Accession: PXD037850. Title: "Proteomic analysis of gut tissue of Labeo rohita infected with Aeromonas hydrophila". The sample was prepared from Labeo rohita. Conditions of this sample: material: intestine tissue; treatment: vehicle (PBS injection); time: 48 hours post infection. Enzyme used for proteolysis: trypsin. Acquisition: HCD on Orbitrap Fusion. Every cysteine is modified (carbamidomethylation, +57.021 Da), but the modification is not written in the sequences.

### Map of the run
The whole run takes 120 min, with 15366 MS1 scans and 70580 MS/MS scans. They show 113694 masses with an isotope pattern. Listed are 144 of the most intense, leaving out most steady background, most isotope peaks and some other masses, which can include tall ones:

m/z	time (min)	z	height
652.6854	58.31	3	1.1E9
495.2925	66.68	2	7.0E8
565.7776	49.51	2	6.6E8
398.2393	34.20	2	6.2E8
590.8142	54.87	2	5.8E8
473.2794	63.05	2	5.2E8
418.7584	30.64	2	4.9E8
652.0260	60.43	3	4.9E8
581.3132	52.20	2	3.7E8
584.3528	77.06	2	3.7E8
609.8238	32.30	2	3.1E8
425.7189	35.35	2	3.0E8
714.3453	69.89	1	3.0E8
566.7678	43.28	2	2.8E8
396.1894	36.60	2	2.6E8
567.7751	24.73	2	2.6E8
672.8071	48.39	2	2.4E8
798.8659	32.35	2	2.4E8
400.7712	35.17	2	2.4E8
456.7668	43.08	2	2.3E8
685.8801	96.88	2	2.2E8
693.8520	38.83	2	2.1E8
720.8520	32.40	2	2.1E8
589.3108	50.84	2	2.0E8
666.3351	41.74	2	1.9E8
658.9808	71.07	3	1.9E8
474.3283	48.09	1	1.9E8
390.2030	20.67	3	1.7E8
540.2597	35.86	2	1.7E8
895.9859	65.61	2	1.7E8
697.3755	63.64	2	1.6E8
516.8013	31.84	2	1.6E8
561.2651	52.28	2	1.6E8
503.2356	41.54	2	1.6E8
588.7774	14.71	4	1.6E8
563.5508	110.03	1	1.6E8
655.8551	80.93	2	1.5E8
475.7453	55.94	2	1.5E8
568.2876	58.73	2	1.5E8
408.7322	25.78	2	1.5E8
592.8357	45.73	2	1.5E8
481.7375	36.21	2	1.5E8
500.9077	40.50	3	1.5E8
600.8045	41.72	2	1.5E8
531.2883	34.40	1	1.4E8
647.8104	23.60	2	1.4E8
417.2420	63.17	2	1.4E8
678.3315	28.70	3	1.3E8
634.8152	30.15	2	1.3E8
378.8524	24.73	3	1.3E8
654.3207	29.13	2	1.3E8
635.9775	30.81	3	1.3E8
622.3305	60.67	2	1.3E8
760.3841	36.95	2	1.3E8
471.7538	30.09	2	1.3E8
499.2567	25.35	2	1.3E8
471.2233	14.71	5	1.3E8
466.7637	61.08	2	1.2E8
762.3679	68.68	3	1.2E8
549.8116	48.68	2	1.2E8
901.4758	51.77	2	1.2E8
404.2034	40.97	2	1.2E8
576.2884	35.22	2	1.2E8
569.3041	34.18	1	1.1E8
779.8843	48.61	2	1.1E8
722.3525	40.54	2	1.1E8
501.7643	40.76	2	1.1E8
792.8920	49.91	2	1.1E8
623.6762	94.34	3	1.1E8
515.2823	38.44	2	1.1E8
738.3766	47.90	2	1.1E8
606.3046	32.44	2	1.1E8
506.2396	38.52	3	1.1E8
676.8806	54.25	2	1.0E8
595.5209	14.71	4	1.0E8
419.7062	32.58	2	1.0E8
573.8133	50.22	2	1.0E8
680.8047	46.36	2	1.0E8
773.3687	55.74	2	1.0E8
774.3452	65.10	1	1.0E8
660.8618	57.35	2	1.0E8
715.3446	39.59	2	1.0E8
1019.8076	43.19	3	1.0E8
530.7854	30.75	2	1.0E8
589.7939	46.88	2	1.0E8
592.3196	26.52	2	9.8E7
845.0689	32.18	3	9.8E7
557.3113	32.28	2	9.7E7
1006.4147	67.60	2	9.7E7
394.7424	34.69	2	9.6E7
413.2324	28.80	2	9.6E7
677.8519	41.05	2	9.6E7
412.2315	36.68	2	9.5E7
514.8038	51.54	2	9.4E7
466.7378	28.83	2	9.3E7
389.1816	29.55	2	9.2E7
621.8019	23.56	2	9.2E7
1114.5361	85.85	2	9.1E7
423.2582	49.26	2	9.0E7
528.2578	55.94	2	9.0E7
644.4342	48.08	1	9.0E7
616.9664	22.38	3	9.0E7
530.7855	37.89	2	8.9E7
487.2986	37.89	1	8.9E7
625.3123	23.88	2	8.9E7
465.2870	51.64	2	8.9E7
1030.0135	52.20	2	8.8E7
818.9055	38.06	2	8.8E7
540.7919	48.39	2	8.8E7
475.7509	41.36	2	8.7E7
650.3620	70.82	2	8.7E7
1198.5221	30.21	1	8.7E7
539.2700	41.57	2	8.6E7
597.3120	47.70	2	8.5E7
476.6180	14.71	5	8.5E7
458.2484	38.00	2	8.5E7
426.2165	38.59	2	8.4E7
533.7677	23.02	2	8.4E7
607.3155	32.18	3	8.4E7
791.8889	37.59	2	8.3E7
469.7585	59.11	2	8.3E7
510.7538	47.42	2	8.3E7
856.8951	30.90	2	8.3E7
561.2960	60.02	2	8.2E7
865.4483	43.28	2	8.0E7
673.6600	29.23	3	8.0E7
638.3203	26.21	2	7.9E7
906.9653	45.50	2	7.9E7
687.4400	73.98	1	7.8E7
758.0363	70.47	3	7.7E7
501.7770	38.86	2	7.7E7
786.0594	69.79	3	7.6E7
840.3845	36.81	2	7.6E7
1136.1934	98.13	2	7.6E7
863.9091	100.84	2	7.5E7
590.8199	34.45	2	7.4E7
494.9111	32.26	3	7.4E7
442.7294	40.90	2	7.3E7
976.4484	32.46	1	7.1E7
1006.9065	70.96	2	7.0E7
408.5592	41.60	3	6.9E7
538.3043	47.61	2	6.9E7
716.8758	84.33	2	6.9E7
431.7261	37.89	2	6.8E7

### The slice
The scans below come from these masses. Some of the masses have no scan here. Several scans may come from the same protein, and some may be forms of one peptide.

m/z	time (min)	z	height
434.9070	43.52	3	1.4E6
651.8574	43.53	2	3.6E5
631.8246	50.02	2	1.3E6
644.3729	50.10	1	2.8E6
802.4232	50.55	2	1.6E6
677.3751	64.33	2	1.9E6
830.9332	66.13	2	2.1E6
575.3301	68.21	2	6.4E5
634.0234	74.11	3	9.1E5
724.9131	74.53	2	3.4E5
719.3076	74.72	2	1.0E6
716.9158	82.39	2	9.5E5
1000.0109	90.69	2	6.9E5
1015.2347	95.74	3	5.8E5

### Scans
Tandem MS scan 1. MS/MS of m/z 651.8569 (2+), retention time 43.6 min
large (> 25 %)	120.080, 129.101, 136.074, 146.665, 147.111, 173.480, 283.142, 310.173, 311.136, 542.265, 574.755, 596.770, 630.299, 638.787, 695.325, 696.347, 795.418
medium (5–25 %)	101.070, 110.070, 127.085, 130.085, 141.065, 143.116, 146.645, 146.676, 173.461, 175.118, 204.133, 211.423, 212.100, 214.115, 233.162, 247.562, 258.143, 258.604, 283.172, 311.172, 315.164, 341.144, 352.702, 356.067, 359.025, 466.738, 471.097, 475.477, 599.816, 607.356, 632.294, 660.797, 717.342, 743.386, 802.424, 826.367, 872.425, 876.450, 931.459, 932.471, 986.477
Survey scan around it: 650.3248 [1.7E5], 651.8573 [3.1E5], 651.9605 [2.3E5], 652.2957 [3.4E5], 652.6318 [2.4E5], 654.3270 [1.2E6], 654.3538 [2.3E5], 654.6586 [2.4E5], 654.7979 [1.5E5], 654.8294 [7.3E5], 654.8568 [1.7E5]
Top hit: TGVLHVGETVYK (prob. 99%)
Source protein: Mitochondrial amidoxime-reducing component 1 (H4Q32_011302, A0ABQ8LVW5)
Peak annotations: 136.074 is immonium Y | 129.101 is y1-H2O | 147.111 is y1 | 310.173 is y2 | 696.347 is y6 | 795.418 is y7 | 932.471 is y8 | 258.143 is b3 | 130.085 is y1-NH3 | 110.070 is immonium H | 466.738 is y8(2+) | 876.450 is b9-H2O | 607.356 is b6 | 141.065 is b2-H2O

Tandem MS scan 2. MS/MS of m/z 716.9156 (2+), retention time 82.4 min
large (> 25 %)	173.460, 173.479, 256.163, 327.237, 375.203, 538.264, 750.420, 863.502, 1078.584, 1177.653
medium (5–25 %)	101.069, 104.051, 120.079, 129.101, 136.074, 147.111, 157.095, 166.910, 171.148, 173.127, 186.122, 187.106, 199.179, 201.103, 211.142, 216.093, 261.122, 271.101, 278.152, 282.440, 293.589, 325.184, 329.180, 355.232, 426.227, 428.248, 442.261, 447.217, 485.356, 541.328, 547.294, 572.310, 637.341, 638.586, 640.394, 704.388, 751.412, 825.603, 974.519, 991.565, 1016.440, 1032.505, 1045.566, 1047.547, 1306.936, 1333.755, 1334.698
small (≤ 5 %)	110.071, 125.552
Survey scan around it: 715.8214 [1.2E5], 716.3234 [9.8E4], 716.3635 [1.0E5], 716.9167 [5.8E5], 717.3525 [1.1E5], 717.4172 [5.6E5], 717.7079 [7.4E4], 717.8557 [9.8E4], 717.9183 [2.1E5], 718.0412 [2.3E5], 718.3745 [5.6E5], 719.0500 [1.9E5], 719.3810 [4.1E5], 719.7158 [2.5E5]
Top hit: VGVVSQLLVYPMK (prob. 99%)
Source protein: Mitochondrial amidoxime-reducing component 1 (H4Q32_011302, A0ABQ8LVW5)
Peak annotations: 375.203 is y3 | 256.163 is b3 | 1078.584 is y9 | 538.264 is y4 | 750.420 is y6 | 1177.653 is y10 | 863.502 is y7 | 327.237 is a4 | 129.101 is a2 | 136.074 is immonium Y | 157.095 is b2 | 147.111 is y1 | 355.232 is b4 | 329.180 is internal SQL | 442.261 is b5 | 637.341 is y5 | 991.565 is y8 | 278.152 is y2 | 428.248 is internal VSQL | 1333.755 is y12 | 974.519 is y8-NH3 | 261.122 is y2-NH3 | 187.106 is internal VS | 101.069 is immonium Q | 104.051 is immonium M

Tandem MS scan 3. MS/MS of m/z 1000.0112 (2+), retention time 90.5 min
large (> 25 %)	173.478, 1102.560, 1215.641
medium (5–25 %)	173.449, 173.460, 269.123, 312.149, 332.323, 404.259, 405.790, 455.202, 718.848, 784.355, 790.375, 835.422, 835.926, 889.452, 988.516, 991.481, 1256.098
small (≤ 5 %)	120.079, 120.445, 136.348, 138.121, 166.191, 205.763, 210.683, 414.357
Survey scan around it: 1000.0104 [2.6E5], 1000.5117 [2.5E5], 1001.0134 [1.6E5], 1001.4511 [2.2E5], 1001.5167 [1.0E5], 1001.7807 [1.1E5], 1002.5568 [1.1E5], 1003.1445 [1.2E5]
Top hit: ITDPGNWINVVENTGELK (prob. 90%)
Source protein: Desmocollin-2-like isoform X1 (ROHU_028176, A0A498MCX3)
Peak annotations: 1102.560 is y10 | 1215.641 is y11 | 835.926 is y15(2+)+i | 889.452 is y8 | 835.422 is y15(2+) | 988.516 is y9 | 269.123 is internal PGN | 790.375 is y7 | 784.355 is b7 | 991.481 is p-NH3(2+) | 312.149 is b3-H2O

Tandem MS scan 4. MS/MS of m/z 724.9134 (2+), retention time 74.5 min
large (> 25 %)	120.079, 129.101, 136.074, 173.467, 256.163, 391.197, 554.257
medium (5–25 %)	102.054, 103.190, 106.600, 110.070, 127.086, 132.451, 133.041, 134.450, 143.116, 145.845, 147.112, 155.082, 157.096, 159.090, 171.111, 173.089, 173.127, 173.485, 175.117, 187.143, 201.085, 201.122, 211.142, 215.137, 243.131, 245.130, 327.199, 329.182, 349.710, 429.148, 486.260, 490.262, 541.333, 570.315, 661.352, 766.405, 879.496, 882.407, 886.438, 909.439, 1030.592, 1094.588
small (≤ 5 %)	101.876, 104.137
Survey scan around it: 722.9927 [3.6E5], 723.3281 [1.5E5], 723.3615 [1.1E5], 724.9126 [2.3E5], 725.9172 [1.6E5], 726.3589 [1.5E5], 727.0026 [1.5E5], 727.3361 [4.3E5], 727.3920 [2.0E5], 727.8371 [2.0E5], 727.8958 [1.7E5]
Against scan 2, the neutral mass is about 16.00 Da heavier. Recurring here: scan 2's b2, b3 and y1. Moved by the same mass: scan 2's y3 to 391.197, y4 to 554.257, y6 to 766.405, y7 to 879.496, y9 to 1094.588.
Top hit: VGVVSQLLVYPM(ox)K (prob. 99%)
Source protein: Mitochondrial amidoxime-reducing component 1 (H4Q32_011302, A0ABQ8LVW5)
Peak annotations: 391.197 is y3 | 256.163 is b3 | 129.101 is a2 | 554.257 is y4 | 136.074 is immonium Y | 147.112 is y1 | 490.262 is y4-CH4SO | 879.496 is y7 | 327.199 is y3-CH4SO | 1094.588 is y9 | 157.096 is b2 | 766.405 is y6 | 570.315 is b6 | 329.182 is internal SQL

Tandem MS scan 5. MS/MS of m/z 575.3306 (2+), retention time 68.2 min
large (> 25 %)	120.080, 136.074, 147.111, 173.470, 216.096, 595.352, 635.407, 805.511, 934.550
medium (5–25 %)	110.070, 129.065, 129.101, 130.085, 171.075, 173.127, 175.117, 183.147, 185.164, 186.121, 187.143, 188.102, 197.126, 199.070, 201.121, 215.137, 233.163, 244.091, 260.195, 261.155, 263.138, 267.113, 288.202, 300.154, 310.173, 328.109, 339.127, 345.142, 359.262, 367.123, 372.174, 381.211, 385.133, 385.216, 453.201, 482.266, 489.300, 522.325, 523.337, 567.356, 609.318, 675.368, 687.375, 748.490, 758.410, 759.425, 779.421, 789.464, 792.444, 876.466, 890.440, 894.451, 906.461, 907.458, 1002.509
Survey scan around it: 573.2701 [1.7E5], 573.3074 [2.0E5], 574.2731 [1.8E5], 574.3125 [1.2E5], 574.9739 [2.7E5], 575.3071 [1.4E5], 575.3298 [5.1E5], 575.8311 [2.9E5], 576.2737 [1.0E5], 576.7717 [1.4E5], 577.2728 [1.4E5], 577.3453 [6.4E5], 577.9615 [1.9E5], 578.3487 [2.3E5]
Top hit: TNEGLLYVIK (prob. 99%)
Source protein: Desmocollin-2-like isoform X1 (ROHU_028176, A0A498MCX3)
Peak annotations: 136.074 is immonium Y | 216.096 is b2 | 805.511 is y7 | 934.550 is y8 | 635.407 is y5 | 147.111 is y1 | 260.195 is y2 | 129.101 is y1-H2O | 522.325 is y4 | 199.070 is b2-NH3 | 748.490 is y6 | 385.133 is b4-NH3 | 130.085 is y1-NH3 | 359.262 is y3 | 188.102 is a2 | 328.109 is b3-NH3 | 300.154 is internal EGL | 489.300 is internal LLYV
Further peaks fit a co-eluting peptide: RVEPIYADGLIDAYK (3+, m/z 574.97): 310.173 is y2 | 381.211 is y3 | 385.216 is b3 | 482.266 is b4 | 595.352 is b5 | 609.318 is y5 | 758.410 is b6 | 779.421 is y7 | 894.451 is y8

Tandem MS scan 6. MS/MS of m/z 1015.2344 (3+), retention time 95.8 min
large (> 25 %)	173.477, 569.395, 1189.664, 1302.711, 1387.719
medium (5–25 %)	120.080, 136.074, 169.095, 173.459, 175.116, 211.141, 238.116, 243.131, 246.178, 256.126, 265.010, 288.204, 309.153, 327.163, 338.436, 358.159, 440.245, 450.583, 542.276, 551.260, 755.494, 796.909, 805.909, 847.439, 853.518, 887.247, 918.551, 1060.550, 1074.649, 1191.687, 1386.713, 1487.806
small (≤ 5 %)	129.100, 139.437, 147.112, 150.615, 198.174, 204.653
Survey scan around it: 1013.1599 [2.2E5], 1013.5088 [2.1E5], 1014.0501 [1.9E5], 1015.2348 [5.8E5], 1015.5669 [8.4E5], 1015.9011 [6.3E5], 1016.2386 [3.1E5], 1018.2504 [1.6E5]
Top hit: LKDTTDTSVVLEPASAILN(deam)GVYSVPLIVK (prob. 90%)
Source protein: Desmocollin-2-like isoform X1 (ROHU_028176, A0A498MCX3)
Peak annotations: 1189.664 is y11 | 569.395 is y5 | 542.276 is b5-NH3 | 918.551 is y8 | 1060.550 is b10 | 238.116 is internal PAS-H2O | 246.178 is y2 | 327.163 is internal PASA | 1074.649 is y10 | 440.245 is b4-H2O | 755.494 is y7 | 805.909 is b16-H2O(2+) | 256.126 is internal PAS | 136.074 is immonium Y | 147.112 is y1 | 129.100 is y1-H2O

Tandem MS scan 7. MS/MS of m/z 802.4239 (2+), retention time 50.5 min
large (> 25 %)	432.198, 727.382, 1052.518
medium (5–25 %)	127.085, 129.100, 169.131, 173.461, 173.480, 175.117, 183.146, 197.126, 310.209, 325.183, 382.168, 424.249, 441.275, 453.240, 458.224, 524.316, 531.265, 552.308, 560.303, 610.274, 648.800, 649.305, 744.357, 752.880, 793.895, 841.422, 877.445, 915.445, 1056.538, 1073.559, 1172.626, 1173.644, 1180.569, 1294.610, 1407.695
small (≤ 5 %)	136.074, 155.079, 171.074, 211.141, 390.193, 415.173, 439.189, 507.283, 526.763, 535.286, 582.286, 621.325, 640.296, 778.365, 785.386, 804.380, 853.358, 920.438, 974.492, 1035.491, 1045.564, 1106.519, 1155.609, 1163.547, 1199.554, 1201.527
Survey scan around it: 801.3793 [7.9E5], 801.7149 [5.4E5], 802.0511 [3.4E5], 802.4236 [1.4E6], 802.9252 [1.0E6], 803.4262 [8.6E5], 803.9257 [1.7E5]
Top hit: VPLNQPNNPVVPCR (prob. 99%)
Source protein: Mitochondrial amidoxime-reducing component 1 (H4Q32_011302, A0ABQ8LVW5)
Peak annotations: 432.198 is y3 | 1052.518 is y9 | 727.382 is y6 | 752.880 is y13(2+) | 552.308 is b5 | 453.240 is internal PLNQ | 1294.610 is y11 | 531.265 is y4 | 197.126 is b2 | 169.131 is a2 | 1180.569 is y10 | 793.895 is p-NH3(2+) | 1407.695 is y12 | 424.249 is b4 | 325.183 is internal PLN | 1172.626 is b11 | 1073.559 is b10 | 877.445 is b8 | 175.117 is y1 | 310.209 is b3 | 744.357 is y13-NH3(2+) | 1056.538 is b10-NH3 | 183.146 is internal PL-CO | 841.422 is y7 | 415.173 is y3-NH3 | 974.492 is b9 | 1035.491 is y9-NH3 | 535.286 is b5-NH3 | 1163.547 is y10-NH3 | 526.763 is y9(2+) | 211.141 is internal PL | 621.325 is internal PNNPVV | 1045.564 is a10 | 1155.609 is b11-NH3

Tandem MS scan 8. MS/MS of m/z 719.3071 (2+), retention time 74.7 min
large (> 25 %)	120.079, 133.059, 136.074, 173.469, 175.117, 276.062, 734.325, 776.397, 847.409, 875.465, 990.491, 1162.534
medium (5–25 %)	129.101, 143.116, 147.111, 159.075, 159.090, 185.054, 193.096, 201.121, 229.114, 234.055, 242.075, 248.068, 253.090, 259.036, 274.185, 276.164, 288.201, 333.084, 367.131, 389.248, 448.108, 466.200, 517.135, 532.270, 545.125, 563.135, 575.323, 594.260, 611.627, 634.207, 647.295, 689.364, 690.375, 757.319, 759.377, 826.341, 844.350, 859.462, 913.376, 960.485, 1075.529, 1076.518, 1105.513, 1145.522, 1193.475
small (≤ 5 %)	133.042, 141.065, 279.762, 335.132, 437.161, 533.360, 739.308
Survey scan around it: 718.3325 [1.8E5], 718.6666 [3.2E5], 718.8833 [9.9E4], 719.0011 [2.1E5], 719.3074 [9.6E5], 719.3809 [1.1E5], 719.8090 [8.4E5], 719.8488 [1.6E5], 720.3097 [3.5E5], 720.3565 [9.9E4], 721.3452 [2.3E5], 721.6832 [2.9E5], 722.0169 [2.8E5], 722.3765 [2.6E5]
Top hit: DCGDDVSNWLTR (prob. 99%)
Source protein: Mitochondrial amidoxime-reducing component 1 (H4Q32_011302, A0ABQ8LVW5)
Peak annotations: 1162.534 is y10 | 776.397 is y6 | 276.062 is b2 | 990.491 is y8 | 875.465 is y7 | 175.117 is y1 | 689.364 is y5 | 1105.513 is y9 | 276.164 is y2 | 389.248 is y3 | 575.323 is y4 | 563.135 is b5 | 448.108 is b4 | 248.068 is a2 | 333.084 is b3 | 1145.522 is y10-NH3 | 159.090 is immonium W | 759.377 is y6-NH3 | 545.125 is b5-H2O | 133.042 is immonium C(cam)
Further peaks fit a co-eluting peptide: DHNVQYSSFDILSDEEVR (3+, m/z 718.33): 253.090 is b2 | 274.185 is y2 | 367.131 is b3 | 466.200 is b4 | 532.270 is y4 | 594.260 is b5 | 647.295 is y5 | 734.325 is y6 | 757.319 is b6 | 844.350 is b7 | 847.409 is y7 | 960.485 is y8 | 1193.475 is b10

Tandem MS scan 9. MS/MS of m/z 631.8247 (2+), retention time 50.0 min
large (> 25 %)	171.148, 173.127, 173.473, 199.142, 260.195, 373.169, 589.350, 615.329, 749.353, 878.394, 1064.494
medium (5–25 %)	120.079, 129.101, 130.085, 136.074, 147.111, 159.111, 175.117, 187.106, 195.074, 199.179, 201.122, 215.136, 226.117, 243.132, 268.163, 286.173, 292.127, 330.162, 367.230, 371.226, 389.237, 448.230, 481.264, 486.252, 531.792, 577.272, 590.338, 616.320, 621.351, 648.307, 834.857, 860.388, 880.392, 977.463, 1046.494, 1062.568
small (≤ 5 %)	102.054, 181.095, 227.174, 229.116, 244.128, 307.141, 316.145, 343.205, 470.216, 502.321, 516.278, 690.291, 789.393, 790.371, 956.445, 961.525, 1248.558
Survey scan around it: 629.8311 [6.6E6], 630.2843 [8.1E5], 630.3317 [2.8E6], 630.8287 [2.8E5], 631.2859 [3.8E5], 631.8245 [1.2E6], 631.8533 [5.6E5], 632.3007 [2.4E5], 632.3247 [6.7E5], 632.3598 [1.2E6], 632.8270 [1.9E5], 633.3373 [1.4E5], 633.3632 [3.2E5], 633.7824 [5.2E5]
Top hit: VVSVETAECLR (prob. 99%)
Source protein: Mitochondrial amidoxime-reducing component 1 (H4Q32_011302, A0ABQ8LVW5)
Peak annotations: 1064.494 is y9 | 171.148 is a2 | 878.394 is y7 | 615.329 is b6 | 749.353 is y6 | 199.142 is b2 | 159.111 is internal VS-CO | 977.463 is y8 | 201.122 is internal VE-CO | 268.163 is b3-H2O | 648.307 is y5 | 286.173 is b3 | 187.106 is internal VS | 330.162 is internal VET | 175.117 is y1 | 577.272 is y4 | 860.388 is y7-H2O | 367.230 is b4-H2O | 448.230 is y3 | 1046.494 is y9-H2O | 229.116 is internal VE | 102.054 is immonium E | 316.145 is y5-NH3(2+)

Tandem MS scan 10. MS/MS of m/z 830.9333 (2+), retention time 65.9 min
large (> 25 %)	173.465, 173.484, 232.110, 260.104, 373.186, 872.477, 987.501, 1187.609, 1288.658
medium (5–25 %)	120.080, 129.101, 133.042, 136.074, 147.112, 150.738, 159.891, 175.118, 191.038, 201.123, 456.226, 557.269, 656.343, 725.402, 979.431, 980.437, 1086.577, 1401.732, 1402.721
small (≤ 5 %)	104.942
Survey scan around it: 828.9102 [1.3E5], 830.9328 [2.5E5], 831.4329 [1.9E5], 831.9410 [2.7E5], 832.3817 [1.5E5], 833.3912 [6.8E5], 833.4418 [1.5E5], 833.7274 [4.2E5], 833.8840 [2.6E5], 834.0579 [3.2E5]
Top hit: CVLTTVDPETGVITR (prob. 99%)
Source protein: Mitochondrial amidoxime-reducing component 1 (H4Q32_011302, A0ABQ8LVW5)
Peak annotations: 872.477 is y8 | 260.104 is b2 | 232.110 is a2 | 987.501 is y9 | 1288.658 is y12 | 1187.609 is y11 | 373.186 is b3 | 1086.577 is y10 | 1401.732 is y13 | 456.226 is b4-H2O | 175.118 is y1 | 557.269 is b5-H2O | 133.042 is a1 | 656.343 is b6-H2O | 201.123 is internal TV

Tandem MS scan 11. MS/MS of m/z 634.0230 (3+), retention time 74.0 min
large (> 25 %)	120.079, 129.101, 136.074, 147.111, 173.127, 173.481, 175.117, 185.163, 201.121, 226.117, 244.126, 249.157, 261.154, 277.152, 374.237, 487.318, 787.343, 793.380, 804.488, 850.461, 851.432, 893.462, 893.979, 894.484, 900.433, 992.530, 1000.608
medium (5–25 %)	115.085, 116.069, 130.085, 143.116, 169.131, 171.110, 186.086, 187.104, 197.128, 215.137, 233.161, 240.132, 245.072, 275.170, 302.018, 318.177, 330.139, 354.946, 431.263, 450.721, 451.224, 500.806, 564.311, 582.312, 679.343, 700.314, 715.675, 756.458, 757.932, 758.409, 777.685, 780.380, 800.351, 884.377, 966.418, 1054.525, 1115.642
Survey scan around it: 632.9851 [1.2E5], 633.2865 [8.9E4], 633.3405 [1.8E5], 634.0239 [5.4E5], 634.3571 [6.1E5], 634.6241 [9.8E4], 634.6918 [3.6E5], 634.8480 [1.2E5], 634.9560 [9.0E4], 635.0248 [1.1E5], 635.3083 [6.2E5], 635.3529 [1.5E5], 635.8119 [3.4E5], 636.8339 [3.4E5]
Top hit: ISGQGVDKDPVGLFILNK (prob. 99%)
Source protein: Desmocollin-2-like isoform X1 (ROHU_028176, A0A498MCX3)
Peak annotations: 804.488 is y7 | 894.484 is y17(2+)+i | 893.979 is y17(2+) | 120.079 is immonium F | 261.154 is y2 | 374.237 is y3 | 173.127 is a2 | 1000.608 is y9 | 129.101 is y1-H2O | 201.121 is b2 | 850.461 is y16(2+) | 900.433 is b9 | 147.111 is y1 | 487.318 is y4 | 244.126 is y2-NH3 | 451.224 is b9(2+)+i | 318.177 is internal GLF | 450.721 is b9(2+) | 143.116 is internal GL-CO | 1115.642 is y10 | 130.085 is y1-NH3 | 240.132 is b3-H2O | 431.263 is internal GLFI | 500.806 is y9(2+) | 186.086 is internal GQ | 757.932 is y14(2+) | 330.139 is internal SGQG | 169.131 is internal PV-CO | 197.128 is internal PV | 171.110 is internal GL

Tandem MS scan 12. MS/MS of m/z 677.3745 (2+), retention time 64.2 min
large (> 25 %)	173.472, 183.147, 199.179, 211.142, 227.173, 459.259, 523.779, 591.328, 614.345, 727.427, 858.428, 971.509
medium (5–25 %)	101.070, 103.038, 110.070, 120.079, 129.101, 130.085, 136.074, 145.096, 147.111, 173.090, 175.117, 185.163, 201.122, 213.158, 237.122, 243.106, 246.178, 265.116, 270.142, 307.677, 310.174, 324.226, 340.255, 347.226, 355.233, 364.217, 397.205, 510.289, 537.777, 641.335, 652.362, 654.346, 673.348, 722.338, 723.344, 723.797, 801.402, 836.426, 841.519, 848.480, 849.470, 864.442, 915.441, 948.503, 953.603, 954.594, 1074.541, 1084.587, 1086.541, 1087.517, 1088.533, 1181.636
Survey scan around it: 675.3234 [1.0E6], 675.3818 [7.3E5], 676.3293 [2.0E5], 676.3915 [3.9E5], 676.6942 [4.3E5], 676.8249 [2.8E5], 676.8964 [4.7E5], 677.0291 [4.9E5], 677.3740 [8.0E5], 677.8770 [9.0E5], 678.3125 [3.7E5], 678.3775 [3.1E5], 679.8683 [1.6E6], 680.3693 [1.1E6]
Top hit: TAPILGQYYTVK (prob. 99%)
Source protein: Mitochondrial amidoxime-reducing component 1 (H4Q32_011302, A0ABQ8LVW5)
Peak annotations: 971.509 is y8 | 858.428 is y7 | 591.328 is y10(2+) | 145.096 is a2 | 136.074 is immonium Y | 129.101 is y1-H2O | 147.111 is y1 | 1181.636 is y10 | 1084.587 is y9 | 173.090 is b2 | 270.142 is b3 | 324.226 is internal PIL | 510.289 is y4 | 673.348 is y5 | 347.226 is y3 | 130.085 is y1-NH3 | 246.178 is y2 | 801.402 is y6 | 101.070 is immonium Q

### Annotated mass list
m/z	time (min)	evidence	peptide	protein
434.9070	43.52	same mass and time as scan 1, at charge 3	TGVLHVGETVYK	Mitochondrial amidoxime-reducing component 1 (A0ABQ8LVW5)
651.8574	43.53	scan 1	TGVLHVGETVYK	Mitochondrial amidoxime-reducing component 1 (A0ABQ8LVW5)
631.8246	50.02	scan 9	VVSVETAECLR	Mitochondrial amidoxime-reducing component 1 (A0ABQ8LVW5)
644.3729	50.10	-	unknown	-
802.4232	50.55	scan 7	VPLNQPNNPVVPCR	Mitochondrial amidoxime-reducing component 1 (A0ABQ8LVW5)
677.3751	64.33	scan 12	TAPILGQYYTVK	Mitochondrial amidoxime-reducing component 1 (A0ABQ8LVW5)
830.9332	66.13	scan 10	CVLTTVDPETGVITR	Mitochondrial amidoxime-reducing component 1 (A0ABQ8LVW5)
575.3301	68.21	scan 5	TNEGLLYVIK	Desmocollin-2-like isoform X1 (A0A498MCX3)
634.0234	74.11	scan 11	ISGQGVDKDPVGLFILNK	Desmocollin-2-like isoform X1 (A0A498MCX3)
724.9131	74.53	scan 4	VGVVSQLLVYPM(ox)K	Mitochondrial amidoxime-reducing component 1 (A0ABQ8LVW5)
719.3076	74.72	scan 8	DCGDDVSNWLTR	Mitochondrial amidoxime-reducing component 1 (A0ABQ8LVW5)
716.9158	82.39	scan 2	VGVVSQLLVYPMK	Mitochondrial amidoxime-reducing component 1 (A0ABQ8LVW5)
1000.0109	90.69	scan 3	ITDPGNWINVVENTGELK	Desmocollin-2-like isoform X1 (A0A498MCX3)
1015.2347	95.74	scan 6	LKDTTDTSVVLEPASAILN(deam)GVYSVPLIVK	Desmocollin-2-like isoform X1 (A0A498MCX3)

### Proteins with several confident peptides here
- Scans 1, 2, 4, 7, 8, 9, 10 and 12: 7 peptides of Mitochondrial amidoxime-reducing component 1 (H4Q32_011302, A0ABQ8LVW5). These scans cover residues 47-59, 63-73, 128-153, 256-270, 289-300 and 302-313 of its 316 residues.
- Scans 3, 5, 6 and 11: 4 peptides of Desmocollin-2-like isoform X1 (ROHU_028176, A0A498MCX3). These scans cover residues 165-182, 399-408, 495-512 and 608-636 of its 896 residues.